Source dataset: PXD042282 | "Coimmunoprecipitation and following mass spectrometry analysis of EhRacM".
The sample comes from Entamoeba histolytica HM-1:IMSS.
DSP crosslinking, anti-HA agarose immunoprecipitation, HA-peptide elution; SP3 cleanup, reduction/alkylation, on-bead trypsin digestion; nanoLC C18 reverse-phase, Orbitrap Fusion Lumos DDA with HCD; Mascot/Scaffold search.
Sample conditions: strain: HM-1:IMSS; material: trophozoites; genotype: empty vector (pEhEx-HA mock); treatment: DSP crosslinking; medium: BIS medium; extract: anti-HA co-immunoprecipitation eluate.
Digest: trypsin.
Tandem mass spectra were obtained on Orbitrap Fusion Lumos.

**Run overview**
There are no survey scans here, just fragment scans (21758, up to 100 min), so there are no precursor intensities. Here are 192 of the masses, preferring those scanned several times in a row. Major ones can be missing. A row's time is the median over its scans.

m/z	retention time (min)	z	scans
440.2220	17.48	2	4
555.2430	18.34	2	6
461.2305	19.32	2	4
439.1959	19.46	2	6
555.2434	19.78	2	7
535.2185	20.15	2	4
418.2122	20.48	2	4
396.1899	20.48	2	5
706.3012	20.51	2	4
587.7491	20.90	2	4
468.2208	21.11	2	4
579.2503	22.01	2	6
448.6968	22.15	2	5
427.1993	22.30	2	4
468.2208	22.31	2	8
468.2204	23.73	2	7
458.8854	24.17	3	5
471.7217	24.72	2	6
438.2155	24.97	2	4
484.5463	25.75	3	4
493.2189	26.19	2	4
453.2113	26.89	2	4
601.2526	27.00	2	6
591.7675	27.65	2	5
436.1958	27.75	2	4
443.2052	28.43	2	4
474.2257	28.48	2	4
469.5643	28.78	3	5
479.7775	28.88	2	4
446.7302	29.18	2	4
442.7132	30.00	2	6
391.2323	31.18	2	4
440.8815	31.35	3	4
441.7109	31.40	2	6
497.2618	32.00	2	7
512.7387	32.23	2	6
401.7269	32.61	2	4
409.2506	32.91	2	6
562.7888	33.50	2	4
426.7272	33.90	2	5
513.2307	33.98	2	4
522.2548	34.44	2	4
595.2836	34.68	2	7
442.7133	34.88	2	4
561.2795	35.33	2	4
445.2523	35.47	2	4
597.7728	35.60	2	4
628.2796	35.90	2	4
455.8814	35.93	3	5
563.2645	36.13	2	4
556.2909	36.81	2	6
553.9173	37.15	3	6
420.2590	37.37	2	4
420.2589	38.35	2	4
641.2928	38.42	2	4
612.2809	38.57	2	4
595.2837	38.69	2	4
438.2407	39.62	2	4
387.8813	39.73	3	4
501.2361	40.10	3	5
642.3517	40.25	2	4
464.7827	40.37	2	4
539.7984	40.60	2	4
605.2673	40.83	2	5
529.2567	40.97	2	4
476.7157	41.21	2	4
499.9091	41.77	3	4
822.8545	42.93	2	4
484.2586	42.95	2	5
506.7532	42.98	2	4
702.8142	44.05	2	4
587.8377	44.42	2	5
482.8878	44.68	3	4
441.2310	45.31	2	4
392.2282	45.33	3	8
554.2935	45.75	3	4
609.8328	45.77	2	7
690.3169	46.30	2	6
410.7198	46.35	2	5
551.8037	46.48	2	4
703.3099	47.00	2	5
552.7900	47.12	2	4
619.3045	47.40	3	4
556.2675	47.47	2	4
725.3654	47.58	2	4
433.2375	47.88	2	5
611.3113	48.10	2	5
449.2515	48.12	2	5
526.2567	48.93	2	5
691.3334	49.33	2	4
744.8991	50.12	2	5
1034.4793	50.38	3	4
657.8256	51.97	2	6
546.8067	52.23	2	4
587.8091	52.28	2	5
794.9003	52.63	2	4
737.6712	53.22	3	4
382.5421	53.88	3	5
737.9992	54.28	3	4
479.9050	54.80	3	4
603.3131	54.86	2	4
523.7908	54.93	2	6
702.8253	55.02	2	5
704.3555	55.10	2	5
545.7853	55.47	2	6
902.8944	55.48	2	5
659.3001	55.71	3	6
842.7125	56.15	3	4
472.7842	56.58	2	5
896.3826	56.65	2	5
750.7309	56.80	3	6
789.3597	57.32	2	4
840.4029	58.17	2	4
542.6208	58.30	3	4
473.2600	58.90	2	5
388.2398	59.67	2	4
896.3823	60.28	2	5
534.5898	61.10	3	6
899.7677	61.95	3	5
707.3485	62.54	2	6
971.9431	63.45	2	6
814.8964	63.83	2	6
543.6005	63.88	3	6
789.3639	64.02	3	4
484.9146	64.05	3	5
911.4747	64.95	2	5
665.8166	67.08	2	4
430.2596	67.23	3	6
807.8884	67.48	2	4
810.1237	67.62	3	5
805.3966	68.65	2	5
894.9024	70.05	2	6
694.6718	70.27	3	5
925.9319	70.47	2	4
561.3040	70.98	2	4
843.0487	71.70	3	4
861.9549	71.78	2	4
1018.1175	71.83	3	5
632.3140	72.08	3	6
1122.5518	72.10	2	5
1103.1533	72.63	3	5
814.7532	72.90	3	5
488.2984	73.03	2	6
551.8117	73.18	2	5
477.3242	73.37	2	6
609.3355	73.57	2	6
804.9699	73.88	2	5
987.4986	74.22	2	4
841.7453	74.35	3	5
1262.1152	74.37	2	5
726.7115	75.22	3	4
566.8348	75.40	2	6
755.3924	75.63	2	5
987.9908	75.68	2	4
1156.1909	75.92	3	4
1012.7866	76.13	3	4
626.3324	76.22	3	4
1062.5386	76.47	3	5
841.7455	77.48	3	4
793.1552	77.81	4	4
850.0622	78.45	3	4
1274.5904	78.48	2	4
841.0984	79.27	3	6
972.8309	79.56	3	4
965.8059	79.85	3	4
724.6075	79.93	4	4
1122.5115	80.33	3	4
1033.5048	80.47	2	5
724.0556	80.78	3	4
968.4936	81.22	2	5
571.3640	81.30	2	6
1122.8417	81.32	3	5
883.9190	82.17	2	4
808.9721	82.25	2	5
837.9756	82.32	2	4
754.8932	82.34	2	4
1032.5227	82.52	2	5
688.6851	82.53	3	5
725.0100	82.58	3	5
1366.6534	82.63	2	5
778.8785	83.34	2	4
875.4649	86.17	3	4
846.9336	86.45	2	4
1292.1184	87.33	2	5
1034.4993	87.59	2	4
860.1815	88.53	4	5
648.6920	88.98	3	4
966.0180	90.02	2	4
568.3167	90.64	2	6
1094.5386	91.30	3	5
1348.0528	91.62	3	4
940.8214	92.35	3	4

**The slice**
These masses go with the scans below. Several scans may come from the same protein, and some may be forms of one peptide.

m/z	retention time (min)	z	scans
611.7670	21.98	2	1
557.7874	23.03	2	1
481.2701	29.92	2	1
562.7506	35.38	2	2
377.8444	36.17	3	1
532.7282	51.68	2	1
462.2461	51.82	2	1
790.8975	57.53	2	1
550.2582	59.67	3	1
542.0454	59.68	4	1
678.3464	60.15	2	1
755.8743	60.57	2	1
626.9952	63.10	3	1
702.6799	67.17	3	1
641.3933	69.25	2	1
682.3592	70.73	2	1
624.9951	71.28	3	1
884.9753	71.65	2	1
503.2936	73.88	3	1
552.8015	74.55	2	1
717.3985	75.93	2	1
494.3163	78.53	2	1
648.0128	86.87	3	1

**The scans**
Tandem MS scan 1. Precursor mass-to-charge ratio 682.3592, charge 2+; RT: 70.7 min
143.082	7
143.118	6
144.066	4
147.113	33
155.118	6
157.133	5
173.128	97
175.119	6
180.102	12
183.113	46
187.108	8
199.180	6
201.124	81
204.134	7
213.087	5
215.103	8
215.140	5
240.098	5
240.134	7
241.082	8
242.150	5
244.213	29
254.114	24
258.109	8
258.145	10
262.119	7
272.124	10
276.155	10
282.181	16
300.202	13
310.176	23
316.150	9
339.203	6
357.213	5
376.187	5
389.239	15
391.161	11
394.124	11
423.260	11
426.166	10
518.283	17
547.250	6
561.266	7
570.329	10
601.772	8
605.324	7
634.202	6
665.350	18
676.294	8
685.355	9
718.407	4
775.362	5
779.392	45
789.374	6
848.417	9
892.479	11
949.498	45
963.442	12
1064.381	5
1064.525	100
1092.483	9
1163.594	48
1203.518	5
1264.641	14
Possible identities:
#1 VTVDGINFEIEK - high, 99%
Source protein: glycine--tRNA ligase (EHI_073460, C4LXL0)
Marked peaks:
143.082	7	none
143.118	6	none
144.066	4	none
147.113	33	y1
155.118	6	none
157.133	5	none
173.128	97	a2
175.119	6	none
180.102	12	none
183.113	46	b2-18
187.108	8	internal VD-28
199.180	6	none
201.124	81	b2
204.134	7	none
213.087	5	none
215.103	8	internal VD
215.140	5	none
240.098	5	none
240.134	7	none
241.082	8	none
242.150	5	none
244.213	29	none
254.114	24	none
258.109	8	none
258.145	10	y2-18
262.119	7	internal NF
272.124	10	internal VDG
276.155	10	y2
282.181	16	b3-18
300.202	13	none
310.176	23	none
316.150	9	internal TVD
339.203	6	none
357.213	5	none
376.187	5	none
389.239	15	y3
391.161	11	internal NFE
394.124	11	none
423.260	11	none
426.166	10	none
518.283	17	y4
547.250	6	none
561.266	7	none
570.329	10	none
601.772	8	none
605.324	7	none
634.202	6	none
665.350	18	y5
676.294	8	none
685.355	9	none
718.407	4	none
775.362	5	none
779.392	45	y6
789.374	6	none
848.417	9	none
892.479	11	y7
949.498	45	y8
963.442	12	none
1064.381	5	none
1064.525	100	y9
1092.483	9	none
1163.594	48	y10
1203.518	5	none
1264.641	14	y11

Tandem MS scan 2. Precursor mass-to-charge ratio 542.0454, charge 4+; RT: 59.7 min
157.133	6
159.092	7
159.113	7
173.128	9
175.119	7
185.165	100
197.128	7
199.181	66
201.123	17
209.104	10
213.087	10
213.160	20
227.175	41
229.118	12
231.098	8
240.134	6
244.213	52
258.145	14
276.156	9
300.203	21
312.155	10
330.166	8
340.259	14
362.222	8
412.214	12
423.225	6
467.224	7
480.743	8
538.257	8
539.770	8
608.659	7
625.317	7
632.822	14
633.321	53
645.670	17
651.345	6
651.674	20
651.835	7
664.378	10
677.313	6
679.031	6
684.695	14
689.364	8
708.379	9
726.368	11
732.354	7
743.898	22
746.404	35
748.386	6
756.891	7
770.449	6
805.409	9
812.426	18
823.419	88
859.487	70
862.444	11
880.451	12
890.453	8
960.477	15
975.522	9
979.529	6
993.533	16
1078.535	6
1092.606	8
Possible identities:
#1 LVETVHALTQLHPTTTFEK - high, 99%
Source protein: glycine--tRNA ligase (EHI_073460, C4LXL0)
Marked peaks:
157.133	6	none
159.092	7	none
159.113	7	none
173.128	9	none
175.119	7	none
185.165	100	a2
197.128	7	none
199.181	66	none
201.123	17	none
209.104	10	none
213.087	10	none
213.160	20	b2
227.175	41	none
229.118	12	none
231.098	8	none
240.134	6	none
244.213	52	none
258.145	14	y2-18
276.156	9	y2
300.203	21	none
312.155	10	internal VET-18
330.166	8	internal VET
340.259	14	none
362.222	8	none
412.214	12	y7^2
423.225	6	y3
467.224	7	internal ETVH
480.743	8	y8^2
538.257	8	none
539.770	8	none
608.659	7	y16^3
625.317	7	y5
632.822	14	none
633.321	53	none
645.670	17	none
651.345	6	none
651.674	20	y17^3
651.835	7	y11^2
664.378	10	none
677.313	6	internal PTTTFE
679.031	6	none
684.695	14	y18^3
689.364	8	none
708.379	9	y12^2
726.368	11	y6
732.354	7	none
743.898	22	y13^2
746.404	35	none
748.386	6	none
756.891	7	none
770.449	6	none
805.409	9	y7-18
812.426	18	y14^2
823.419	88	y7
859.487	70	none
862.444	11	none
880.451	12	none
890.453	8	none
960.477	15	y8
975.522	9	none
979.529	6	none
993.533	16	none
1078.535	6	none
1092.606	8	b10

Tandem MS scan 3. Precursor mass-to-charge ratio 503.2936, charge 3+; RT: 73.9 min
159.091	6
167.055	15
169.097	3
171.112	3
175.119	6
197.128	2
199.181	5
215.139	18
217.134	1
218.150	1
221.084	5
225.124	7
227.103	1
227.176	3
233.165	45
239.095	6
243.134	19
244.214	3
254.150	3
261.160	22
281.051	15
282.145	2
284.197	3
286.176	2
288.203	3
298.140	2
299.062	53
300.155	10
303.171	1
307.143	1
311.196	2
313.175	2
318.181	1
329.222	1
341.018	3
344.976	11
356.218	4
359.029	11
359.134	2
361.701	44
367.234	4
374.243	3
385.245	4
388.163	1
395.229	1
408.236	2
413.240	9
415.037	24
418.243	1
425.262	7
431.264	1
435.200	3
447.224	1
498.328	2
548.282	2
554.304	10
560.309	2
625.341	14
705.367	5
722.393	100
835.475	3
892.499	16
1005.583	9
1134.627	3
Possible identities:
#1 FLIELGIPAEHIR - high, 99%
Source protein: glycine--tRNA ligase (EHI_073460, C4LXL0)
Marked peaks:
159.091	6	none
167.055	15	none
169.097	3	internal PA
171.112	3	internal LG
175.119	6	y1
197.128	2	none
199.181	5	internal LI-28
215.139	18	internal IE-28
217.134	1	none
218.150	1	none
221.084	5	none
225.124	7	internal IE-18
227.103	1	none
227.176	3	internal LI
233.165	45	a2
239.095	6	none
243.134	19	internal IE
244.214	3	none
254.150	3	none
261.160	22	b2
281.051	15	none
282.145	2	internal ELG-18
284.197	3	internal LGI
286.176	2	none
288.203	3	y2
298.140	2	internal PAE
299.062	53	none
300.155	10	internal ELG
303.171	1	none
307.143	1	none
311.196	2	none
313.175	2	y5^2
318.181	1	none
329.222	1	none
341.018	3	none
344.976	11	none
356.218	4	internal LIE
359.029	11	none
359.134	2	none
361.701	44	y6^2
367.234	4	none
374.243	3	b3
385.245	4	none
388.163	1	none
395.229	1	none
408.236	2	y3-17
413.240	9	internal IELG
415.037	24	none
418.243	1	y7^2
425.262	7	y3
431.264	1	none
435.200	3	internal PAEH
447.224	1	none
498.328	2	none
548.282	2	internal PAEHI
554.304	10	y4
560.309	2	none
625.341	14	y5
705.367	5	y6-17
722.393	100	y6
835.475	3	y7
892.499	16	y8
1005.583	9	y9
1134.627	3	y10

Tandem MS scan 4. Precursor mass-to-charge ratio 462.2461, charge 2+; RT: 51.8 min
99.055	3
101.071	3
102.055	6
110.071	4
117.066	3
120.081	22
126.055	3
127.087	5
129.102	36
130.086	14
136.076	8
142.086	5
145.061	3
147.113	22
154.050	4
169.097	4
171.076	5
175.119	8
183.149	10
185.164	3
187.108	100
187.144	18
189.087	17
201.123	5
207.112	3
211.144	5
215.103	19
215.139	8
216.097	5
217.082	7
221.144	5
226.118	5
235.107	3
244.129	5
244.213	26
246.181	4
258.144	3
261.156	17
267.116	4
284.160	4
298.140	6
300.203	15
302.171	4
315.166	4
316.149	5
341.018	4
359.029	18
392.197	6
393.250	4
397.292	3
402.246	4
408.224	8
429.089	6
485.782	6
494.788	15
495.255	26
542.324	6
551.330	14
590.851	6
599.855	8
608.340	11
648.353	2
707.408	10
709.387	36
Possible identities:
#1 DVTLSFNK - high, 99%
Source protein: glycine--tRNA ligase (EHI_073460, C4LXL0)
Marked peaks:
99.055	3	none
101.071	3	none
102.055	6	none
110.071	4	none
117.066	3	none
120.081	22	Imm-F
126.055	3	none
127.087	5	none
129.102	36	y1-18
130.086	14	y1-17
136.076	8	none
142.086	5	none
145.061	3	none
147.113	22	y1
154.050	4	none
169.097	4	none
171.076	5	none
175.119	8	none
183.149	10	none
185.164	3	none
187.108	100	a2
187.144	18	internal TL-28
189.087	17	none
201.123	5	internal VT
207.112	3	internal SF-28
211.144	5	none
215.103	19	b2
215.139	8	internal TL
216.097	5	none
217.082	7	none
221.144	5	none
226.118	5	none
235.107	3	internal SF
244.129	5	y2-17
244.213	26	none
246.181	4	none
258.144	3	none
261.156	17	y2
267.116	4	none
284.160	4	internal TLS-18
298.140	6	b3-18
300.203	15	none
302.171	4	internal TLS
315.166	4	none
316.149	5	b3
341.018	4	none
359.029	18	none
392.197	6	none
393.250	4	none
397.292	3	none
402.246	4	none
408.224	8	y3
429.089	6	none
485.782	6	none
494.788	15	none
495.255	26	y4
542.324	6	none
551.330	14	none
590.851	6	none
599.855	8	none
608.340	11	y5
648.353	2	none
707.408	10	none
709.387	36	y6

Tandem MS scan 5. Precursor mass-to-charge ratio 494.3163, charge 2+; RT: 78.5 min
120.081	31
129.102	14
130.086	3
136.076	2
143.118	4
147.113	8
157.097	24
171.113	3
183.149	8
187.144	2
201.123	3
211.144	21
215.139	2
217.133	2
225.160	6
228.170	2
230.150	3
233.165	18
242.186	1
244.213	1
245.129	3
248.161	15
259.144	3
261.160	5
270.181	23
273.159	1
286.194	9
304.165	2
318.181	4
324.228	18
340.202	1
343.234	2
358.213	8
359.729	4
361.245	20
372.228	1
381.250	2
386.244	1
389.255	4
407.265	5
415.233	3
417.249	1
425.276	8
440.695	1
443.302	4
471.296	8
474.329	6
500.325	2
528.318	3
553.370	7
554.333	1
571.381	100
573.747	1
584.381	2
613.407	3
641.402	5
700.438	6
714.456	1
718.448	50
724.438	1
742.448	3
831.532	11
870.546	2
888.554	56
Possible identities:
#1 VGLFPLLTK - high, 99%
Source protein: glycine--tRNA ligase (EHI_073460, C4LXL0)
Marked peaks:
120.081	31	Imm-F
129.102	14	a2
130.086	3	y1-17
136.076	2	none
143.118	4	internal GL-28
147.113	8	y1
157.097	24	b2
171.113	3	internal GL
183.149	8	internal PL-28
187.144	2	internal LT-28
201.123	3	none
211.144	21	internal PL
215.139	2	internal LT
217.133	2	internal FP-28
225.160	6	none
228.170	2	none
230.150	3	y2-18
233.165	18	internal LF-28
242.186	1	a3
244.213	1	none
245.129	3	internal FP
248.161	15	y2
259.144	3	none
261.160	5	internal LF
270.181	23	b3
273.159	1	none
286.194	9	y5^2
304.165	2	none
318.181	4	internal GLF
324.228	18	internal PLL
340.202	1	none
343.234	2	y3-18
358.213	8	internal LFP
359.729	4	y6^2
361.245	20	y3
372.228	1	none
381.250	2	none
386.244	1	none
389.255	4	a4
407.265	5	y7-18^2
415.233	3	internal GLFP
417.249	1	b4
425.276	8	internal PLLT
440.695	1	none
443.302	4	none
471.296	8	internal LFPL
474.329	6	y4
500.325	2	none
528.318	3	none
553.370	7	y5-18
554.333	1	none
571.381	100	y5
573.747	1	none
584.381	2	none
613.407	3	none
641.402	5	none
700.438	6	y6-18
714.456	1	none
718.448	50	y6
724.438	1	none
742.448	3	none
831.532	11	y7
870.546	2	y8-18
888.554	56	y8

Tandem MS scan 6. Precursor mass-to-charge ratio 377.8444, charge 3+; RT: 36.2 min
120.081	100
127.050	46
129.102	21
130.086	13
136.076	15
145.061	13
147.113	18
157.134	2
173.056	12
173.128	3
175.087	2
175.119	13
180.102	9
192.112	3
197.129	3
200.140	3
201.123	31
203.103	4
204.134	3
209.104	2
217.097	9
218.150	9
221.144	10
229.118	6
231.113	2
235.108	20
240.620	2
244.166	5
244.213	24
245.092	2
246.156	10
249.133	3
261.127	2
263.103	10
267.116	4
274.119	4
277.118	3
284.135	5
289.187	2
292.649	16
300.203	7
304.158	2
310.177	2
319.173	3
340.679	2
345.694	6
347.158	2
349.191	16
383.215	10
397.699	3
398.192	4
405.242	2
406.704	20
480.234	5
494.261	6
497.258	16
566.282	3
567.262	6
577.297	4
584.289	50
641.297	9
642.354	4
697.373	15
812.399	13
Possible identities:
#1 GDFDLSNHAR - high, 99%
Source protein: glycine--tRNA ligase (EHI_073460, C4LXL0)
Marked peaks:
120.081	100	Imm-F
127.050	46	none
129.102	21	none
130.086	13	none
136.076	15	none
145.061	13	a2
147.113	18	none
157.134	2	none
173.056	12	b2
173.128	3	internal LS-28
175.087	2	none
175.119	13	y1
180.102	9	none
192.112	3	y3^2
197.129	3	none
200.140	3	none
201.123	31	internal LS
203.103	4	none
204.134	3	none
209.104	2	internal HA
217.097	9	none
218.150	9	none
221.144	10	none
229.118	6	internal DL
231.113	2	none
235.108	20	internal DF-28
240.620	2	y4-17^2
244.166	5	none
244.213	24	none
245.092	2	none
246.156	10	y2
249.133	3	y4^2
261.127	2	none
263.103	10	internal DF
267.116	4	none
274.119	4	none
277.118	3	none
284.135	5	y5-17^2
289.187	2	none
292.649	16	y5^2
300.203	7	none
304.158	2	none
310.177	2	none
319.173	3	none
340.679	2	y6-17^2
345.694	6	none
347.158	2	none
349.191	16	y6^2
383.215	10	y3
397.699	3	y7-18^2
398.192	4	y7-17^2
405.242	2	none
406.704	20	y7^2
480.234	5	y8^2
494.261	6	none
497.258	16	y4
566.282	3	y5-18
567.262	6	y5-17
577.297	4	none
584.289	50	y5
641.297	9	none
642.354	4	none
697.373	15	y6
812.399	13	y7

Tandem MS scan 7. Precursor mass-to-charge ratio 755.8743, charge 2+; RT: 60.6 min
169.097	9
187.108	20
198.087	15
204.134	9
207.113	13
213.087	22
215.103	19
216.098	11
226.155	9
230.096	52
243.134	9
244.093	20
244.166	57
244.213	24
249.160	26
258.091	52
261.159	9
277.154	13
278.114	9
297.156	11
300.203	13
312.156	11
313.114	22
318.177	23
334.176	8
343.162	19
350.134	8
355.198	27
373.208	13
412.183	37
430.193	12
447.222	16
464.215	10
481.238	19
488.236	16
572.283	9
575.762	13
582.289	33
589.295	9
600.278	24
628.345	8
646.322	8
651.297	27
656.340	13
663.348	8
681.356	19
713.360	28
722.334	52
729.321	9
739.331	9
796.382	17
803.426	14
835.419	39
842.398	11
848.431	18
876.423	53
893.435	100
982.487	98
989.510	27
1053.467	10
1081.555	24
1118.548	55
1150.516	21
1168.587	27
Possible identities:
#1 VDQSVFIAYDEPK - high, 99%
Source protein: glycine--tRNA ligase (EHI_073460, C4LXL0)
Marked peaks:
169.097	9	none
187.108	20	a2
198.087	15	none
204.134	9	none
207.113	13	none
213.087	22	none
215.103	19	b2
216.098	11	none
226.155	9	y2-18
230.096	52	none
243.134	9	none
244.093	20	none
244.166	57	y2
244.213	24	none
249.160	26	none
258.091	52	none
261.159	9	none
277.154	13	none
278.114	9	none
297.156	11	none
300.203	13	none
312.156	11	none
313.114	22	none
318.177	23	none
334.176	8	internal SVF
343.162	19	b3
350.134	8	internal AYD
355.198	27	y3-18
373.208	13	y3
412.183	37	b4-18
430.193	12	b4
447.222	16	none
464.215	10	none
481.238	19	none
488.236	16	y4
572.283	9	none
575.762	13	none
582.289	33	none
589.295	9	none
600.278	24	none
628.345	8	none
646.322	8	none
651.297	27	y5
656.340	13	none
663.348	8	none
681.356	19	none
713.360	28	none
722.334	52	y6
729.321	9	none
739.331	9	none
796.382	17	none
803.426	14	none
835.419	39	y7
842.398	11	none
848.431	18	none
876.423	53	none
893.435	100	none
982.487	98	y8
989.510	27	none
1053.467	10	none
1081.555	24	y9
1118.548	55	none
1150.516	21	none
1168.587	27	y10
Likely interfering peptide: YLIEHGYLEPC[Carbamidomethyl]PDVTYNGK (3+), giving y2 204.134, b2 277.154, y3 318.177, y4 481.238, y5 582.289, b5 656.340, y6 681.356, b6 713.360, y7 796.382, b7 876.423, y8 893.435, b8 989.510, y9 1053.467, b9 1118.548, y10 1150.516

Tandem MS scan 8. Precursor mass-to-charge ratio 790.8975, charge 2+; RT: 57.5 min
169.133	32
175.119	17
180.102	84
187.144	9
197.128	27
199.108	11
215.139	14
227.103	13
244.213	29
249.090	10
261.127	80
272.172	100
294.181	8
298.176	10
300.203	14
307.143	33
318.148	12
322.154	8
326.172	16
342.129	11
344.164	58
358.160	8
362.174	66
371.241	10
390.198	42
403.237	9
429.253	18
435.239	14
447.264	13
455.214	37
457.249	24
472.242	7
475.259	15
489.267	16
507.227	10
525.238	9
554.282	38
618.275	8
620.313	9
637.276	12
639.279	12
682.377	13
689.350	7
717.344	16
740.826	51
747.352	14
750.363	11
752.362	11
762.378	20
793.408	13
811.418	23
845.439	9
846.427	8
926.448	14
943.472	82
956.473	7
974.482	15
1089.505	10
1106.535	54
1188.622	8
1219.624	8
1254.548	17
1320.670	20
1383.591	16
Possible identities:
#1 LM[Oxidation]TIYPVEEVKEN - high, 99%
Source protein: glycine--tRNA ligase (EHI_073460, C4LXL0)
Marked peaks:
169.133	32	none
175.119	17	none
180.102	84	none
187.144	9	none
197.128	27	b2-64
199.108	11	none
215.139	14	none
227.103	13	none
244.213	29	none
249.090	10	none
261.127	80	b2
272.172	100	none
294.181	8	none
298.176	10	b3-64
300.203	14	none
307.143	33	none
318.148	12	none
322.154	8	none
326.172	16	internal PVE
342.129	11	none
344.164	58	b3-18
358.160	8	internal VEE
362.174	66	b3
371.241	10	none
390.198	42	y3
403.237	9	none
429.253	18	none
435.239	14	none
447.264	13	a4
455.214	37	internal PVEE
457.249	24	b4-18
472.242	7	y8^2
475.259	15	b4
489.267	16	y4
507.227	10	none
525.238	9	internal M[Oxidation]TIY
554.282	38	internal PVEEV
618.275	8	none
620.313	9	b5-18
637.276	12	none
639.279	12	none
682.377	13	internal PVEEVK
689.350	7	none
717.344	16	none
740.826	51	none
747.352	14	y6
750.363	11	none
752.362	11	none
762.378	20	none
793.408	13	none
811.418	23	none
845.439	9	none
846.427	8	y7
926.448	14	y8-17
943.472	82	y8
956.473	7	none
974.482	15	none
1089.505	10	y9-17
1106.535	54	y9
1188.622	8	none
1219.624	8	y10
1254.548	17	none
1320.670	20	y11
1383.591	16	none

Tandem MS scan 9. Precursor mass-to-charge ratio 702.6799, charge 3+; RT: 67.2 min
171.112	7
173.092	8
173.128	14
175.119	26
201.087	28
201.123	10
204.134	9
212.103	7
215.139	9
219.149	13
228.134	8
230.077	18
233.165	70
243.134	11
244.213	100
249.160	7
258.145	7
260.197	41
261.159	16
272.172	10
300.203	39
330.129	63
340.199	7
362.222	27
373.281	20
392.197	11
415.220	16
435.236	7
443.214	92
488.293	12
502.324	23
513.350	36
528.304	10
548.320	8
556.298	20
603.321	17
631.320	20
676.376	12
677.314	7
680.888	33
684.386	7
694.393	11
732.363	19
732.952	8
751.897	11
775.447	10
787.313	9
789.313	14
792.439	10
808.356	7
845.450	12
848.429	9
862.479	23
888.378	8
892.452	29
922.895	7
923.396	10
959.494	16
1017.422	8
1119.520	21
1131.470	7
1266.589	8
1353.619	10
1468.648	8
Possible identities:
#1 THSNFSDVENLSVQLYPR - fairly high, 90%
Source protein: glycine--tRNA ligase (EHI_073460, C4LXL0)
Marked peaks:
171.112	7	none
173.092	8	none
173.128	14	none
175.119	26	y1
201.087	28	none
201.123	10	none
204.134	9	none
212.103	7	none
215.139	9	none
219.149	13	none
228.134	8	none
230.077	18	none
233.165	70	none
243.134	11	none
244.213	100	none
249.160	7	none
258.145	7	none
260.197	41	none
261.159	16	none
272.172	10	y2
300.203	39	none
330.129	63	none
340.199	7	none
362.222	27	none
373.281	20	none
392.197	11	none
415.220	16	none
435.236	7	y3
443.214	92	none
488.293	12	none
502.324	23	none
513.350	36	none
528.304	10	none
548.320	8	y4
556.298	20	none
603.321	17	none
631.320	20	none
676.376	12	y5
677.314	7	none
680.888	33	none
684.386	7	none
694.393	11	none
732.363	19	none
732.952	8	none
751.897	11	none
775.447	10	y6
787.313	9	none
789.313	14	b7
792.439	10	none
808.356	7	none
845.450	12	y7-17
848.429	9	none
862.479	23	y7
888.378	8	b8
892.452	29	none
922.895	7	none
923.396	10	none
959.494	16	none
1017.422	8	b9
1119.520	21	none
1131.470	7	b10
1266.589	8	none
1353.619	10	none
1468.648	8	none
Likely interfering peptide: FINDFDSFC[Carbamidomethyl]NLEDANKR (3+), giving b2 261.159, y4 488.293, y5 603.321, y6 732.363, y8 959.494, y9 1119.520, y10 1266.589, y11 1353.619, y12 1468.648

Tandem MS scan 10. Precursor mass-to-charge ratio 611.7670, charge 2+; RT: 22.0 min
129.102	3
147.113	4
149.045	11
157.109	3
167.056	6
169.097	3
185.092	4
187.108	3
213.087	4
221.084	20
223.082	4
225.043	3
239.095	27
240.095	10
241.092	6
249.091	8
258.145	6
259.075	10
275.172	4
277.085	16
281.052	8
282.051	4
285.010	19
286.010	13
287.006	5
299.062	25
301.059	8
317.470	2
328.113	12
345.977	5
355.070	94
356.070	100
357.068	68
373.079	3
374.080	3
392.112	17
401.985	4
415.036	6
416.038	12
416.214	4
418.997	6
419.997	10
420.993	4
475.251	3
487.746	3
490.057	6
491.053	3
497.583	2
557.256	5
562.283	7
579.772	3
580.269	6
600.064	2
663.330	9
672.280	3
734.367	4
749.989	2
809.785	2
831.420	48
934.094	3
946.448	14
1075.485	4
Possible identities:
#1 M[Oxidation]EDPATSAEQK - high, 99%
Source protein: glycine--tRNA ligase (EHI_073460, C4LXL0)
Marked peaks:
129.102	3	y1-18
147.113	4	y1
149.045	11	none
157.109	3	none
167.056	6	none
169.097	3	none
185.092	4	none
187.108	3	none
213.087	4	b2-64
221.084	20	none
223.082	4	none
225.043	3	none
239.095	27	none
240.095	10	none
241.092	6	none
249.091	8	a2
258.145	6	y2-17
259.075	10	b2-18
275.172	4	y2
277.085	16	b2
281.052	8	none
282.051	4	none
285.010	19	none
286.010	13	none
287.006	5	none
299.062	25	none
301.059	8	none
317.470	2	none
328.113	12	b3-64
345.977	5	none
355.070	94	none
356.070	100	none
357.068	68	none
373.079	3	none
374.080	3	none
392.112	17	b3
401.985	4	none
415.036	6	none
416.038	12	none
416.214	4	y8^2
418.997	6	none
419.997	10	none
420.993	4	none
475.251	3	y4
487.746	3	none
490.057	6	none
491.053	3	none
497.583	2	none
557.256	5	internal PATSAE
562.283	7	y5
579.772	3	none
580.269	6	none
600.064	2	none
663.330	9	y6
672.280	3	none
734.367	4	y7
749.989	2	none
809.785	2	none
831.420	48	y8
934.094	3	none
946.448	14	y9
1075.485	4	y10

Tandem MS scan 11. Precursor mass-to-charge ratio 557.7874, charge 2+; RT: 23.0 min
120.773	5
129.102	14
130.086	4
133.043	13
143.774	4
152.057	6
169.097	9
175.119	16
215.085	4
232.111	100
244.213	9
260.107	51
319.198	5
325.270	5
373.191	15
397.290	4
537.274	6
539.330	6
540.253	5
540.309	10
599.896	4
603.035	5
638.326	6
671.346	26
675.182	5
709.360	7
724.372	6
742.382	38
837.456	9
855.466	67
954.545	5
Possible identities:
#1 C[Carbamidomethyl]VLAASGHTAK - high, 99%
Source protein: glycine--tRNA ligase (EHI_073460, C4LXL0)
Marked peaks:
120.773	5	none
129.102	14	y1-18
130.086	4	y1-17
133.043	13	a1
143.774	4	none
152.057	6	none
169.097	9	none
175.119	16	none
215.085	4	none
232.111	100	a2
244.213	9	none
260.107	51	b2
319.198	5	y3
325.270	5	none
373.191	15	b3
397.290	4	none
537.274	6	none
539.330	6	none
540.253	5	none
540.309	10	none
599.896	4	none
603.035	5	none
638.326	6	none
671.346	26	y7
675.182	5	none
709.360	7	none
724.372	6	y8-18
742.382	38	y8
837.456	9	y9-18
855.466	67	y9
954.545	5	y10

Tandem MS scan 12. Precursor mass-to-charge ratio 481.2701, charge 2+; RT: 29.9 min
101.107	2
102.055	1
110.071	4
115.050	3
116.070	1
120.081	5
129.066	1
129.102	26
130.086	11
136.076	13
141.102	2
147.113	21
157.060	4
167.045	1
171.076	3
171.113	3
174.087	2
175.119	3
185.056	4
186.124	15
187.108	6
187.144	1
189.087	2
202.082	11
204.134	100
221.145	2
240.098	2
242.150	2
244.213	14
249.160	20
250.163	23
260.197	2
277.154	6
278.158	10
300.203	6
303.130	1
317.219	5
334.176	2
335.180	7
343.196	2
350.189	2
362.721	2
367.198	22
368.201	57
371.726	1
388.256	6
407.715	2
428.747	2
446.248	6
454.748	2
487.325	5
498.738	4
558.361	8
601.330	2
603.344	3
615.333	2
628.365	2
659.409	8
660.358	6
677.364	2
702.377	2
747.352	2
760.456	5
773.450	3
Possible identities:
#1 SNTTAVAIGK - high, 99%
Source protein: glycine--tRNA ligase (EHI_073460, C4LXL0)
Marked peaks:
101.107	2	Imm-K
102.055	1	none
110.071	4	none
115.050	3	none
116.070	1	none
120.081	5	none
129.066	1	none
129.102	26	y1-18
130.086	11	y1-17
136.076	13	none
141.102	2	none
147.113	21	y1
157.060	4	none
167.045	1	none
171.076	3	none
171.113	3	none
174.087	2	a2
175.119	3	none
185.056	4	b2-17
186.124	15	y2-18
187.108	6	y2-17
187.144	1	none
189.087	2	none
202.082	11	b2
204.134	100	y2
221.145	2	none
240.098	2	none
242.150	2	internal AVA
244.213	14	none
249.160	20	none
250.163	23	none
260.197	2	none
277.154	6	none
278.158	10	none
300.203	6	none
303.130	1	b3
317.219	5	y3
334.176	2	none
335.180	7	none
343.196	2	internal TAVA
350.189	2	none
362.721	2	none
367.198	22	none
368.201	57	none
371.726	1	y8-18^2
388.256	6	y4
407.715	2	none
428.747	2	y9-18^2
446.248	6	none
454.748	2	none
487.325	5	y5
498.738	4	none
558.361	8	y6
601.330	2	none
603.344	3	none
615.333	2	none
628.365	2	none
659.409	8	y7
660.358	6	none
677.364	2	none
702.377	2	none
747.352	2	none
760.456	5	y8
773.450	3	none

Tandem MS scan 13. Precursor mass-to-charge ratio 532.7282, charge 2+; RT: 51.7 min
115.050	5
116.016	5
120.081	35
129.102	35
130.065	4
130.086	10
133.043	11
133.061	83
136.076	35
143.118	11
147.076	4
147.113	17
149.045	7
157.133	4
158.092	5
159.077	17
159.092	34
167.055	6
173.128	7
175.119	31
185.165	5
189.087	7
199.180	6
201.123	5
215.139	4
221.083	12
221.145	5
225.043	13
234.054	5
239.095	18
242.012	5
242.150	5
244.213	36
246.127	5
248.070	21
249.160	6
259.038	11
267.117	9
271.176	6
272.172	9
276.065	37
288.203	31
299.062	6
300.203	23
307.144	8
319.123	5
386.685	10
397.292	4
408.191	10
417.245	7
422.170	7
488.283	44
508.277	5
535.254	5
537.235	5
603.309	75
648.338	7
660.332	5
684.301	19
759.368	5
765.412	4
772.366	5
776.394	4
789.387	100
Possible identities:
#1 DC[Carbamidomethyl]WDAEIR - high, 99%
Source protein: glycine--tRNA ligase (EHI_073460, C4LXL0)
Marked peaks:
115.050	5	none
116.016	5	none
120.081	35	none
129.102	35	none
130.065	4	none
130.086	10	none
133.043	11	Imm-C(cam)
133.061	83	none
136.076	35	none
143.118	11	none
147.076	4	none
147.113	17	none
149.045	7	none
157.133	4	none
158.092	5	y1-17
159.077	17	none
159.092	34	Imm-W
167.055	6	none
173.128	7	none
175.119	31	y1
185.165	5	none
189.087	7	none
199.180	6	none
201.123	5	none
215.139	4	none
221.083	12	none
221.145	5	none
225.043	13	none
234.054	5	none
239.095	18	none
242.012	5	none
242.150	5	none
244.213	36	none
246.127	5	none
248.070	21	a2
249.160	6	none
259.038	11	none
267.117	9	none
271.176	6	y2-17
272.172	9	none
276.065	37	b2
288.203	31	y2
299.062	6	none
300.203	23	none
307.144	8	none
319.123	5	none
386.685	10	y6-17^2
397.292	4	none
408.191	10	none
417.245	7	y3
422.170	7	none
488.283	44	y4
508.277	5	none
535.254	5	none
537.235	5	none
603.309	75	y5
648.338	7	none
660.332	5	none
684.301	19	none
759.368	5	none
765.412	4	none
772.366	5	y6-17
776.394	4	none
789.387	100	y6
Likely interfering peptide: SSLQLLC[Carbamidomethyl]DK (2+), giving y1 147.113, y3 422.170, y4 535.254, y5 648.338, y6 776.394

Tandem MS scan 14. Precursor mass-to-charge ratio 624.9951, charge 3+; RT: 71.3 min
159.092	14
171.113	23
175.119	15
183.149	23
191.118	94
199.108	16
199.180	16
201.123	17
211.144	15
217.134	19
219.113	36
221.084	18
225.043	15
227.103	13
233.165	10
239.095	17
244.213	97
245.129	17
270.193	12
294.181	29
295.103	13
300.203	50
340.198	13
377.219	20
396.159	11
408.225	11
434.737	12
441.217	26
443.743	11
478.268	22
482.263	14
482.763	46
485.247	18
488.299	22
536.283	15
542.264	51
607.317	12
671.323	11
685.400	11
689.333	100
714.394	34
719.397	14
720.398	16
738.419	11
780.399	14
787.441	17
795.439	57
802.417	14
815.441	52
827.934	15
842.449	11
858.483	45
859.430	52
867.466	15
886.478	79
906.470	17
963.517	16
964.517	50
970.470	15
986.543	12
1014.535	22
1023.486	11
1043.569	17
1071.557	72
Possible identities:
#1 AFLRPETAQGIFTM[Oxidation]FK - high, 99%
Source protein: glycine--tRNA ligase (EHI_073460, C4LXL0)
Marked peaks:
159.092	14	none
171.113	23	internal GI
175.119	15	none
183.149	23	none
191.118	94	a2
199.108	16	internal PE-28
199.180	16	none
201.123	17	none
211.144	15	none
217.134	19	none
219.113	36	b2
221.084	18	none
225.043	15	none
227.103	13	internal PE
233.165	10	none
239.095	17	none
244.213	97	none
245.129	17	none
270.193	12	internal LR
294.181	29	y2
295.103	13	none
300.203	50	none
340.198	13	none
377.219	20	y3-64
396.159	11	internal FTM[Oxidation]
408.225	11	b7^2
434.737	12	b8-18^2
441.217	26	y3
443.743	11	b8^2
478.268	22	y4-64
482.263	14	none
482.763	46	none
485.247	18	y8-18^2
488.299	22	b4
536.283	15	b10^2
542.264	51	y4
607.317	12	none
671.323	11	y5-18
685.400	11	none
689.333	100	y5
714.394	34	b6
719.397	14	none
720.398	16	none
738.419	11	y6-64
780.399	14	none
787.441	17	a7
795.439	57	y7-64
802.417	14	y6
815.441	52	b7
827.934	15	y14^2
842.449	11	none
858.483	45	a8
859.430	52	y7
867.466	15	none
886.478	79	b8
906.470	17	none
963.517	16	none
964.517	50	none
970.470	15	y8-17
986.543	12	a9
1014.535	22	b9
1023.486	11	none
1043.569	17	a10
1071.557	72	b10

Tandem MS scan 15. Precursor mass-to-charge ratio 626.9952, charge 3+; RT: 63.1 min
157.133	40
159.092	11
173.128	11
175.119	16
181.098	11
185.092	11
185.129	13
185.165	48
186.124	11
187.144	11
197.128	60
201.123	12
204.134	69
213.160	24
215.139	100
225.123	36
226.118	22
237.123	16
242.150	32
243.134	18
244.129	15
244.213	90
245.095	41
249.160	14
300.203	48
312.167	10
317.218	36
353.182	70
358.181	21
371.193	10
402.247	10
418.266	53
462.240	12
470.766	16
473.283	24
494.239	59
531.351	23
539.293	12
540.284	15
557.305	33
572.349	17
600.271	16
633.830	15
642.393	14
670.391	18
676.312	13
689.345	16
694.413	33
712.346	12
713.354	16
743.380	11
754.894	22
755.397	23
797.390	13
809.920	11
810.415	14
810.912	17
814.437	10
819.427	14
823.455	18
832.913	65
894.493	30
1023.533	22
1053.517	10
Possible identities:
#1 ELQLEDKEAEYITLGK - high, 99%
Source protein: glycine--tRNA ligase (EHI_073460, C4LXL0)
Marked peaks:
157.133	40	none
159.092	11	none
173.128	11	none
175.119	16	none
181.098	11	none
185.092	11	none
185.129	13	none
185.165	48	none
186.124	11	y2-18
187.144	11	none
197.128	60	none
201.123	12	y4-17^2
204.134	69	y2
213.160	24	none
215.139	100	a2
225.123	36	b2-18
226.118	22	none
237.123	16	none
242.150	32	none
243.134	18	b2
244.129	15	none
244.213	90	none
245.095	41	none
249.160	14	none
300.203	48	none
312.167	10	none
317.218	36	y3
353.182	70	b3-18
358.181	21	none
371.193	10	b3
402.247	10	none
418.266	53	y4
462.240	12	none
470.766	16	none
473.283	24	none
494.239	59	none
531.351	23	y5
539.293	12	none
540.284	15	none
557.305	33	none
572.349	17	none
600.271	16	none
633.830	15	y11^2
642.393	14	none
670.391	18	none
676.312	13	none
689.345	16	y12-18^2
694.413	33	y6
712.346	12	none
713.354	16	none
743.380	11	none
754.894	22	y13^2
755.397	23	y13^2 M+1
797.390	13	none
809.920	11	y14-18^2
810.415	14	y14-17^2
810.912	17	y14-17^2 M+1
814.437	10	none
819.427	14	none
823.455	18	y7
832.913	65	none
894.493	30	y8
1023.533	22	y9
1053.517	10	none

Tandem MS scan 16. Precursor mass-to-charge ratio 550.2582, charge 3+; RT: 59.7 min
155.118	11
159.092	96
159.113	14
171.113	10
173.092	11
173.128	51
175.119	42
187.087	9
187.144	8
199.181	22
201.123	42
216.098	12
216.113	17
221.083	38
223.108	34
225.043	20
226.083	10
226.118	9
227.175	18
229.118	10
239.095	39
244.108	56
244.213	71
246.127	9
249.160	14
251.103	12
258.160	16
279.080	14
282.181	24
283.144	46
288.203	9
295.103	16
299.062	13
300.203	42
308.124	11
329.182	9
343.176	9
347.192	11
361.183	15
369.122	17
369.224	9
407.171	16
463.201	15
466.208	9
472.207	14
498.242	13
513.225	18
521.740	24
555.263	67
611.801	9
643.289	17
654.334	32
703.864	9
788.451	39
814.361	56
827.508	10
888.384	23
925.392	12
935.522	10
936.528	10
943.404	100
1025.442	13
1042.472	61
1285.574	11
Possible identities:
#1 LSYGWVEC[Carbamidomethyl]VGHADR - high, 99%
Source protein: glycine--tRNA ligase (EHI_073460, C4LXL0)
Marked peaks:
155.118	11	none
159.092	96	Imm-W
159.113	14	none
171.113	10	none
173.092	11	none
173.128	51	a2
175.119	42	y1
187.087	9	none
187.144	8	none
199.181	22	none
201.123	42	b2
216.098	12	none
216.113	17	internal GW-28
221.083	38	none
223.108	34	internal SY-28
225.043	20	none
226.083	10	none
226.118	9	none
227.175	18	none
229.118	10	internal VE
239.095	39	none
244.108	56	internal GW
244.213	71	none
246.127	9	none
249.160	14	none
251.103	12	internal SY
258.160	16	none
279.080	14	none
282.181	24	none
283.144	46	none
288.203	9	none
295.103	16	none
299.062	13	none
300.203	42	none
308.124	11	internal SYG
329.182	9	none
343.176	9	y3-18
347.192	11	none
361.183	15	y3
369.122	17	none
369.224	9	none
407.171	16	internal YGW
463.201	15	y8-18^2
466.208	9	none
472.207	14	y8^2
498.242	13	y4
513.225	18	y9-17^2
521.740	24	y9^2
555.263	67	y5
611.801	9	none
643.289	17	y11^2
654.334	32	y6
703.864	9	none
788.451	39	none
814.361	56	y7
827.508	10	none
888.384	23	none
925.392	12	y8-18
935.522	10	none
936.528	10	none
943.404	100	y8
1025.442	13	y9-17
1042.472	61	y9
1285.574	11	y11

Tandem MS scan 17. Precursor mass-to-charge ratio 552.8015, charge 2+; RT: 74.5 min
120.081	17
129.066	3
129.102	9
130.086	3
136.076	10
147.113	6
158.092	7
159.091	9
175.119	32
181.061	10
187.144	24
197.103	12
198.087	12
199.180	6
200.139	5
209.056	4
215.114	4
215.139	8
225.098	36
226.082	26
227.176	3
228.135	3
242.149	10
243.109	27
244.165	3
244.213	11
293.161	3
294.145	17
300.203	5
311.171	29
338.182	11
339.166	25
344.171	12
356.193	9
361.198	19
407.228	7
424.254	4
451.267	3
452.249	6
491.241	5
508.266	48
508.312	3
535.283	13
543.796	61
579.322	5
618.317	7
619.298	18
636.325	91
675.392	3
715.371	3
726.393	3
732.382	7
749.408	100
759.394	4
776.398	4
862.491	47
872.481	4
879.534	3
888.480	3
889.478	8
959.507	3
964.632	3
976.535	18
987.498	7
Possible identities:
#1 QNILQFWR - high, 99%
Source protein: glycine--tRNA ligase (EHI_073460, C4LXL0)
Marked peaks:
120.081	17	Imm-F
129.066	3	none
129.102	9	none
130.086	3	none
136.076	10	none
147.113	6	none
158.092	7	y1-17
159.091	9	Imm-W
175.119	32	y1
181.061	10	none
187.144	24	none
197.103	12	none
198.087	12	none
199.180	6	internal IL-28
200.139	5	internal NI-28
209.056	4	none
215.114	4	a2
215.139	8	none
225.098	36	b2-18
226.082	26	b2-17
227.176	3	internal IL
228.135	3	internal NI
242.149	10	internal LQ
243.109	27	b2
244.165	3	none
244.213	11	none
293.161	3	none
294.145	17	none
300.203	5	none
311.171	29	none
338.182	11	b3-18
339.166	25	b3-17
344.171	12	y2-17
356.193	9	b3
361.198	19	y2
407.228	7	none
424.254	4	none
451.267	3	b4-18
452.249	6	b4-17
491.241	5	y3-17
508.266	48	y3
508.312	3	none
535.283	13	none
543.796	61	prec-18^2
579.322	5	b5-18
618.317	7	y4-18
619.298	18	y4-17
636.325	91	y4
675.392	3	none
715.371	3	none
726.393	3	b6-18
732.382	7	y5-17
749.408	100	y5
759.394	4	none
776.398	4	none
862.491	47	y6
872.481	4	none
879.534	3	none
888.480	3	none
889.478	8	none
959.507	3	y7-17
964.632	3	none
976.535	18	y7
987.498	7	none

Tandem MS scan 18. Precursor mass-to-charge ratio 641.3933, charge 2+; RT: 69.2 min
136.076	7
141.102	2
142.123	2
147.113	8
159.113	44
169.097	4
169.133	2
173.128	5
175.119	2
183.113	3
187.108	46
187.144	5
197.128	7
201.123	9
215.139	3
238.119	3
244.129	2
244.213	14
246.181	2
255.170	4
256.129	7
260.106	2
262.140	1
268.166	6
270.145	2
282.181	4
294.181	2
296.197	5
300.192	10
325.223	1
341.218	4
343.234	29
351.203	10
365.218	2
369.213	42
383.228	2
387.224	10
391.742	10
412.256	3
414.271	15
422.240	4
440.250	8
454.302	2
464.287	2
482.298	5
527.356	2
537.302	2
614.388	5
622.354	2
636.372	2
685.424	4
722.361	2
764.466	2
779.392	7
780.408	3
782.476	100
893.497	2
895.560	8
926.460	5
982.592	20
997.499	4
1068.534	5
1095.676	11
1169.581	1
Possible identities:
#1 SVLSIPASIAPVK - high, 99%
Source protein: glycine--tRNA ligase (EHI_073460, C4LXL0)
Marked peaks:
136.076	7	none
141.102	2	none
142.123	2	none
147.113	8	y1
159.113	44	a2
169.097	4	b2-18
169.133	2	internal PV-28
173.128	5	internal LS-28
175.119	2	none
183.113	3	internal LS-18
187.108	46	b2
187.144	5	none
197.128	7	internal PV
201.123	9	internal LS
215.139	3	none
238.119	3	internal PAS-18
244.129	2	none
244.213	14	none
246.181	2	y2
255.170	4	none
256.129	7	internal PAS
260.106	2	none
262.140	1	none
268.166	6	internal APV
270.145	2	none
282.181	4	b3-18
294.181	2	none
296.197	5	none
300.192	10	b3
325.223	1	y3-18
341.218	4	none
343.234	29	y3
351.203	10	none
365.218	2	none
369.213	42	b4-18
383.228	2	y8-17^2
387.224	10	b4
391.742	10	y8^2
412.256	3	none
414.271	15	y4
422.240	4	none
440.250	8	internal PASIA
454.302	2	none
464.287	2	none
482.298	5	b5-18
527.356	2	y5
537.302	2	internal PASIAP
614.388	5	y6
622.354	2	none
636.372	2	none
685.424	4	y7
722.361	2	none
764.466	2	y8-18
779.392	7	none
780.408	3	none
782.476	100	y8
893.497	2	none
895.560	8	y9
926.460	5	none
982.592	20	y10
997.499	4	none
1068.534	5	none
1095.676	11	y11
1169.581	1	none
Likely interfering peptide: LTAAFGGLEEFK (2+), giving b2 215.139, y2 294.181, y7 779.392, y8 926.460, y9 997.499, y10 1068.534, y11 1169.581

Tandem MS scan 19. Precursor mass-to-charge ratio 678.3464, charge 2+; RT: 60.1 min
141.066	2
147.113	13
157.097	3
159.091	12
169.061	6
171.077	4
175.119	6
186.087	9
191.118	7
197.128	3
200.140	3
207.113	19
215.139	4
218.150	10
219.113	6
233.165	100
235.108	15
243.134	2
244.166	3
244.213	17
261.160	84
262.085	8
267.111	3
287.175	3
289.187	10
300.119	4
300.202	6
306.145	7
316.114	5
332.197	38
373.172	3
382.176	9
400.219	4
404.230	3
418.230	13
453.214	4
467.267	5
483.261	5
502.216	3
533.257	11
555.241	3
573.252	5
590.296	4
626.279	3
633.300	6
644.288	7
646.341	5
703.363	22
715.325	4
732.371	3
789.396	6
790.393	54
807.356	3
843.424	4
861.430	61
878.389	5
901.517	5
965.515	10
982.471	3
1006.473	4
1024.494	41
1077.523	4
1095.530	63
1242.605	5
Possible identities:
#1 LFAYASGLDEAAK - high, 99%
Source protein: glycine--tRNA ligase (EHI_073460, C4LXL0)
Marked peaks:
141.066	2	none
147.113	13	y1
157.097	3	none
159.091	12	none
169.061	6	none
171.077	4	none
175.119	6	none
186.087	9	none
191.118	7	internal FA-28
197.128	3	none
200.140	3	y2-18
207.113	19	internal AY-28
215.139	4	none
218.150	10	y2
219.113	6	internal FA
233.165	100	a2
235.108	15	internal AY
243.134	2	none
244.166	3	none
244.213	17	none
261.160	84	b2
262.085	8	none
267.111	3	none
287.175	3	none
289.187	10	y3
300.119	4	none
300.202	6	none
306.145	7	internal AYA
316.114	5	internal DEA
332.197	38	b3
373.172	3	internal SGLD
382.176	9	internal FAY
400.219	4	y4-18
404.230	3	none
418.230	13	y4
453.214	4	internal FAYA
467.267	5	none
483.261	5	none
502.216	3	none
533.257	11	y5
555.241	3	none
573.252	5	none
590.296	4	none
626.279	3	none
633.300	6	none
644.288	7	none
646.341	5	y6
703.363	22	y7
715.325	4	none
732.371	3	none
789.396	6	none
790.393	54	y8
807.356	3	none
843.424	4	y9-18
861.430	61	y9
878.389	5	none
901.517	5	none
965.515	10	none
982.471	3	none
1006.473	4	none
1024.494	41	y10
1077.523	4	y11-18
1095.530	63	y11
1242.605	5	y12

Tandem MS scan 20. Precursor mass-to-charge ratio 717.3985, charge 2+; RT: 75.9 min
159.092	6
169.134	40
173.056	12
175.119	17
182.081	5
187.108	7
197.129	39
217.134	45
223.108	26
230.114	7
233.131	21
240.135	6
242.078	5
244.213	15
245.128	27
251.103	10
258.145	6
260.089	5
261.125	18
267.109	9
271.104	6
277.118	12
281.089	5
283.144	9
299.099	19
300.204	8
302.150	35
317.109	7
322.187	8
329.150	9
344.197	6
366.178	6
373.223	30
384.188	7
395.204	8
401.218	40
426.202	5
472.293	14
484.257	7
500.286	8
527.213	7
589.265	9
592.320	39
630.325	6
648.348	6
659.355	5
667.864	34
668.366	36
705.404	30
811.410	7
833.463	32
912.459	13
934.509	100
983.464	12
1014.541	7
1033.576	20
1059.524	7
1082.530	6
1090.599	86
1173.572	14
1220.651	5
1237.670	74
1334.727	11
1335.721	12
Possible identities:
#1 VPFGVTQIGNVFR - high, 99%
Source protein: glycine--tRNA ligase (EHI_073460, C4LXL0)
Marked peaks:
159.092	6	none
169.134	40	a2
173.056	12	none
175.119	17	y1
182.081	5	none
187.108	7	none
197.129	39	b2
217.134	45	internal PF-28
223.108	26	none
230.114	7	internal TQ
233.131	21	none
240.135	6	internal GVT-18
242.078	5	none
244.213	15	none
245.128	27	internal PF
251.103	10	none
258.145	6	internal GVT
260.089	5	none
261.125	18	none
267.109	9	none
271.104	6	none
277.118	12	none
281.089	5	none
283.144	9	none
299.099	19	none
300.204	8	none
302.150	35	internal PFG
317.109	7	none
322.187	8	y2
329.150	9	none
344.197	6	b3
366.178	6	none
373.223	30	a4
384.188	7	none
395.204	8	none
401.218	40	b4
426.202	5	none
472.293	14	a5
484.257	7	none
500.286	8	b5
527.213	7	none
589.265	9	none
592.320	39	y5
630.325	6	internal PFGVTQ
648.348	6	none
659.355	5	y12-17^2
667.864	34	y12^2
668.366	36	y12^2 M+1
705.404	30	y6
811.410	7	none
833.463	32	y7
912.459	13	none
934.509	100	y8
983.464	12	none
1014.541	7	none
1033.576	20	y9
1059.524	7	none
1082.530	6	none
1090.599	86	y10
1173.572	14	none
1220.651	5	y11-17
1237.670	74	y11
1334.727	11	y12
1335.721	12	y12 M+1

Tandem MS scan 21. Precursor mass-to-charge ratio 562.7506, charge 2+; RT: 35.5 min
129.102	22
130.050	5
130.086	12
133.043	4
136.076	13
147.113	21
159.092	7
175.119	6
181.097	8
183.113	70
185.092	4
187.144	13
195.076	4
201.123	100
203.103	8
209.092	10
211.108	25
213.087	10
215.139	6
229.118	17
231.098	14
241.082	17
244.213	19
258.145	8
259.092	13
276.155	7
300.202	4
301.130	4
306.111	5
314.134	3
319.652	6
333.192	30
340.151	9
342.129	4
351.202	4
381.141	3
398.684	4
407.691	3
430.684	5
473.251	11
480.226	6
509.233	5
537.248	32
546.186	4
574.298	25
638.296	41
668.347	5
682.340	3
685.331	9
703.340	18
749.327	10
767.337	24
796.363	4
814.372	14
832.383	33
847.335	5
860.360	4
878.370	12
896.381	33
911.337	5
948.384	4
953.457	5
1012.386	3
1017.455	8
Possible identities:
#1 EVEETGM[Oxidation]WK - high, 99%
Source protein: glycine--tRNA ligase (EHI_073460, C4LXL0)
Marked peaks:
129.102	22	y1-18
130.050	5	none
130.086	12	y1-17
133.043	4	none
136.076	13	none
147.113	21	y1
159.092	7	Imm-W
175.119	6	none
181.097	8	none
183.113	70	none
185.092	4	none
187.144	13	none
195.076	4	none
201.123	100	a2
203.103	8	internal ET-28
209.092	10	none
211.108	25	b2-18
213.087	10	internal ET-18
215.139	6	none
229.118	17	b2
231.098	14	internal ET
241.082	17	internal EE-18
244.213	19	none
258.145	8	none
259.092	13	internal EE
276.155	7	none
300.202	4	none
301.130	4	none
306.111	5	internal TGM[Oxidation]
314.134	3	none
319.652	6	y5^2
333.192	30	y2
340.151	9	b3-18
342.129	4	none
351.202	4	none
381.141	3	none
398.684	4	none
407.691	3	none
430.684	5	none
473.251	11	y4-64
480.226	6	y3
509.233	5	none
537.248	32	y4
546.186	4	none
574.298	25	y5-64
638.296	41	y5
668.347	5	none
682.340	3	none
685.331	9	none
703.340	18	y6-64
749.327	10	y6-18
767.337	24	y6
796.363	4	none
814.372	14	none
832.383	33	y7-64
847.335	5	none
860.360	4	none
878.370	12	y7-18
896.381	33	y7
911.337	5	none
948.384	4	none
953.457	5	none
1012.386	3	none
1017.455	8	none

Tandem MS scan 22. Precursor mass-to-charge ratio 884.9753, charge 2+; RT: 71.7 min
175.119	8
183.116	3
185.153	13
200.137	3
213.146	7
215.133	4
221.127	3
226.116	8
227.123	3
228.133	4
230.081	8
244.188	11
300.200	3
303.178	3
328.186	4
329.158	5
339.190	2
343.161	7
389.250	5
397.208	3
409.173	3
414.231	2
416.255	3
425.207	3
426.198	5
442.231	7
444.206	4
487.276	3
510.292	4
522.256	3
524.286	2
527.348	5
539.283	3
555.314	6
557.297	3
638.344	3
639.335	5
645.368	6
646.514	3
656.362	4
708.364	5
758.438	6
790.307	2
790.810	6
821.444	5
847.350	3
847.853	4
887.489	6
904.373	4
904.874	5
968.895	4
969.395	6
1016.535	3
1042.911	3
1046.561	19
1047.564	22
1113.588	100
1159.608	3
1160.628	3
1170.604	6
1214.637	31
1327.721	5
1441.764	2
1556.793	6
Possible identities:
#1 LVDNLTPEELSAAIQR - high, 99%
Source protein: glycine--tRNA ligase (EHI_073460, C4LXL0)
Marked peaks:
175.119	8	y1
183.116	3	none
185.153	13	none
200.137	3	none
213.146	7	none
215.133	4	none
221.127	3	none
226.116	8	none
227.123	3	none
228.133	4	internal NL
230.081	8	none
244.188	11	none
300.200	3	none
303.178	3	y2
328.186	4	b3
329.158	5	none
339.190	2	none
343.161	7	internal DNL
389.250	5	none
397.208	3	none
409.173	3	none
414.231	2	none
416.255	3	none
425.207	3	b4-17
426.198	5	none
442.231	7	b4
444.206	4	internal DNLT
487.276	3	none
510.292	4	none
522.256	3	none
524.286	2	none
527.348	5	none
539.283	3	none
555.314	6	b5
557.297	3	y10^2
638.344	3	b6-18
639.335	5	b6-17
645.368	6	y6
646.514	3	none
656.362	4	b6
708.364	5	none
758.438	6	none
790.307	2	none
790.810	6	none
821.444	5	none
847.350	3	none
847.853	4	none
887.489	6	y8
904.373	4	none
904.874	5	none
968.895	4	none
969.395	6	none
1016.535	3	y9
1042.911	3	none
1046.561	19	none
1047.564	22	none
1113.588	100	y10
1159.608	3	none
1160.628	3	none
1170.604	6	none
1214.637	31	y11
1327.721	5	y12
1441.764	2	y13
1556.793	6	y14

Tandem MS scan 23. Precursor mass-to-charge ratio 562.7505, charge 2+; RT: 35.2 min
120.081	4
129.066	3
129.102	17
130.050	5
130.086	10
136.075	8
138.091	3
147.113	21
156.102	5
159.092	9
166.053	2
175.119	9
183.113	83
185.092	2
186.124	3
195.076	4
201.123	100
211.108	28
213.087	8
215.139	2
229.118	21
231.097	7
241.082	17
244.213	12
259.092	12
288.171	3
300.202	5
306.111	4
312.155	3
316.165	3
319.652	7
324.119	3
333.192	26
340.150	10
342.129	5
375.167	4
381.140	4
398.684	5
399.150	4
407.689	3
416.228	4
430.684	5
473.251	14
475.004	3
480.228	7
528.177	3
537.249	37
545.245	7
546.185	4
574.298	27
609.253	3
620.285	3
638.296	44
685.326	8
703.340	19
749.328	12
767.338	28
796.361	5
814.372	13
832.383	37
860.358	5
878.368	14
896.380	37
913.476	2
The same precursor as scan 21 and at about the same time. The peaks in common include that scan's y1, y2, y3, y4, y5, y5^2, y6 and y7.
Possible identities:
#1 EVEETGM[Oxidation]WK - high, 99%
Source protein: glycine--tRNA ligase (EHI_073460, C4LXL0)
Marked peaks:
120.081	4	none
129.066	3	none
129.102	17	y1-18
130.050	5	none
130.086	10	y1-17
136.075	8	none
138.091	3	none
147.113	21	y1
156.102	5	none
159.092	9	Imm-W
166.053	2	none
175.119	9	none
183.113	83	none
185.092	2	none
186.124	3	none
195.076	4	none
201.123	100	a2
211.108	28	b2-18
213.087	8	internal ET-18
215.139	2	none
229.118	21	b2
231.097	7	internal ET
241.082	17	internal EE-18
244.213	12	none
259.092	12	internal EE
288.171	3	none
300.202	5	none
306.111	4	internal TGM[Oxidation]
312.155	3	none
316.165	3	y2-17
319.652	7	y5^2
324.119	3	none
333.192	26	y2
340.150	10	b3-18
342.129	5	none
375.167	4	y6-18^2
381.140	4	none
398.684	5	none
399.150	4	none
407.689	3	none
416.228	4	y3-64
430.684	5	none
473.251	14	y4-64
475.004	3	none
480.228	7	y3
528.177	3	none
537.249	37	y4
545.245	7	none
546.185	4	none
574.298	27	y5-64
609.253	3	none
620.285	3	y5-18
638.296	44	y5
685.326	8	none
703.340	19	y6-64
749.328	12	y6-18
767.338	28	y6
796.361	5	none
814.372	13	none
832.383	37	y7-64
860.358	5	none
878.368	14	y7-18
896.380	37	y7
913.476	2	none

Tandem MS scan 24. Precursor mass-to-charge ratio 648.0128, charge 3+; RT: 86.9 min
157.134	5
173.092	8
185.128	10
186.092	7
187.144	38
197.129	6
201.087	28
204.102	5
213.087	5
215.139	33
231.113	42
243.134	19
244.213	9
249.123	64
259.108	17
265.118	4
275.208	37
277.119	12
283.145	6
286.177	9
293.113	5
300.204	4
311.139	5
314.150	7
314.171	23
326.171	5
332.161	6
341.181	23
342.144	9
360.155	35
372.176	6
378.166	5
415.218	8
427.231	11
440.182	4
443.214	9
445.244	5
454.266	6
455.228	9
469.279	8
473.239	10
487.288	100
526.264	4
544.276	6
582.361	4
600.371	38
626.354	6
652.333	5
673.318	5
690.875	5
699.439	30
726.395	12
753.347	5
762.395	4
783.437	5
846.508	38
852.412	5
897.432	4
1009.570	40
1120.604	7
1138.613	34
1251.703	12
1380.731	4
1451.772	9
Possible identities:
#1 EFTLAEIEYFVLPDKK - high, 99%
Source protein: glycine--tRNA ligase (EHI_073460, C4LXL0)
Marked peaks:
157.134	5	internal LA-28
173.092	8	internal AE-28
185.128	10	internal LA
186.092	7	none
187.144	38	internal TL-28
197.129	6	internal TL-18
201.087	28	internal AE
204.102	5	none
213.087	5	internal PD
215.139	33	internal TL
231.113	42	none
243.134	19	internal EI
244.213	9	none
249.123	64	a2
259.108	17	b2-18
265.118	4	internal EY-28
275.208	37	y2
277.119	12	b2
283.145	6	internal YF-28
286.177	9	internal TLA
293.113	5	internal EY
300.204	4	none
311.139	5	internal YF
314.150	7	none
314.171	23	internal LAE
326.171	5	internal LPD
332.161	6	none
341.181	23	internal PDK
342.144	9	none
360.155	35	b3-18
372.176	6	internal EIE
378.166	5	b3
415.218	8	internal TLAE
427.231	11	none
440.182	4	internal EYF
443.214	9	internal AEIE
445.244	5	none
454.266	6	internal LPDK
455.228	9	none
469.279	8	y4-18
473.239	10	b4-18
487.288	100	y4
526.264	4	none
544.276	6	b5-18
582.361	4	y5-18
600.371	38	y5
626.354	6	y10^2
652.333	5	none
673.318	5	b6-18
690.875	5	y11^2
699.439	30	y6
726.395	12	y12^2
753.347	5	none
762.395	4	none
783.437	5	none
846.508	38	y7
852.412	5	none
897.432	4	none
1009.570	40	y8
1120.604	7	y9-18
1138.613	34	y9
1251.703	12	y10
1380.731	4	y11
1451.772	9	y12

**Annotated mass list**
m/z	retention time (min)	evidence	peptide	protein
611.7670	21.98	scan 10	M[Oxidation]EDPATSAEQK	glycine--tRNA ligase (C4LXL0)
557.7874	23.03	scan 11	C[Carbamidomethyl]VLAASGHTAK	glycine--tRNA ligase (C4LXL0)
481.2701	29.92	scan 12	SNTTAVAIGK	glycine--tRNA ligase (C4LXL0)
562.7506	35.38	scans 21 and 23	EVEETGM[Oxidation]WK	glycine--tRNA ligase (C4LXL0)
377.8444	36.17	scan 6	GDFDLSNHAR	glycine--tRNA ligase (C4LXL0)
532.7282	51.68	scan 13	DC[Carbamidomethyl]WDAEIR	glycine--tRNA ligase (C4LXL0)
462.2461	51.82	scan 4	DVTLSFNK	glycine--tRNA ligase (C4LXL0)
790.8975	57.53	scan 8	LM[Oxidation]TIYPVEEVKEN	glycine--tRNA ligase (C4LXL0)
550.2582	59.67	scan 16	LSYGWVEC[Carbamidomethyl]VGHADR	glycine--tRNA ligase (C4LXL0)
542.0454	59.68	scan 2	LVETVHALTQLHPTTTFEK	glycine--tRNA ligase (C4LXL0)
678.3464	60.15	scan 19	LFAYASGLDEAAK	glycine--tRNA ligase (C4LXL0)
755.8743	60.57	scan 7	VDQSVFIAYDEPK	glycine--tRNA ligase (C4LXL0)
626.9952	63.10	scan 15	ELQLEDKEAEYITLGK	glycine--tRNA ligase (C4LXL0)
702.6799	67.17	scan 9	THSNFSDVENLSVQLYPR	glycine--tRNA ligase (C4LXL0)
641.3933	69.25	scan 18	SVLSIPASIAPVK	glycine--tRNA ligase (C4LXL0)
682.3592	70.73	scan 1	VTVDGINFEIEK	glycine--tRNA ligase (C4LXL0)
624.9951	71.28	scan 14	AFLRPETAQGIFTM[Oxidation]FK	glycine--tRNA ligase (C4LXL0)
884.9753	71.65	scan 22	LVDNLTPEELSAAIQR	glycine--tRNA ligase (C4LXL0)
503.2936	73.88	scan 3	FLIELGIPAEHIR	glycine--tRNA ligase (C4LXL0)
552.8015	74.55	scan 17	QNILQFWR	glycine--tRNA ligase (C4LXL0)
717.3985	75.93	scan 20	VPFGVTQIGNVFR	glycine--tRNA ligase (C4LXL0)
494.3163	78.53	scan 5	VGLFPLLTK	glycine--tRNA ligase (C4LXL0)
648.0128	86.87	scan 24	EFTLAEIEYFVLPDKK	glycine--tRNA ligase (C4LXL0)

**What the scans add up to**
- Scans 1, 2, 3, 4, 5, 6, 7, 8, 9, 10, 11, 12, 13, 14, 15, 16, 17, 18, 19, 20, 21, 22, 23 and 24: 23 peptides of glycine--tRNA ligase (EHI_073460, C4LXL0). These scans cover residues 55-62, 83-93, 122-132, 141-156, 190-205, 215-227, 241-290, 312-324, 339-370, 374-386, 390-397, 411-423, 429-449, 499-520, 543-552 and 596-627 of its 627 residues.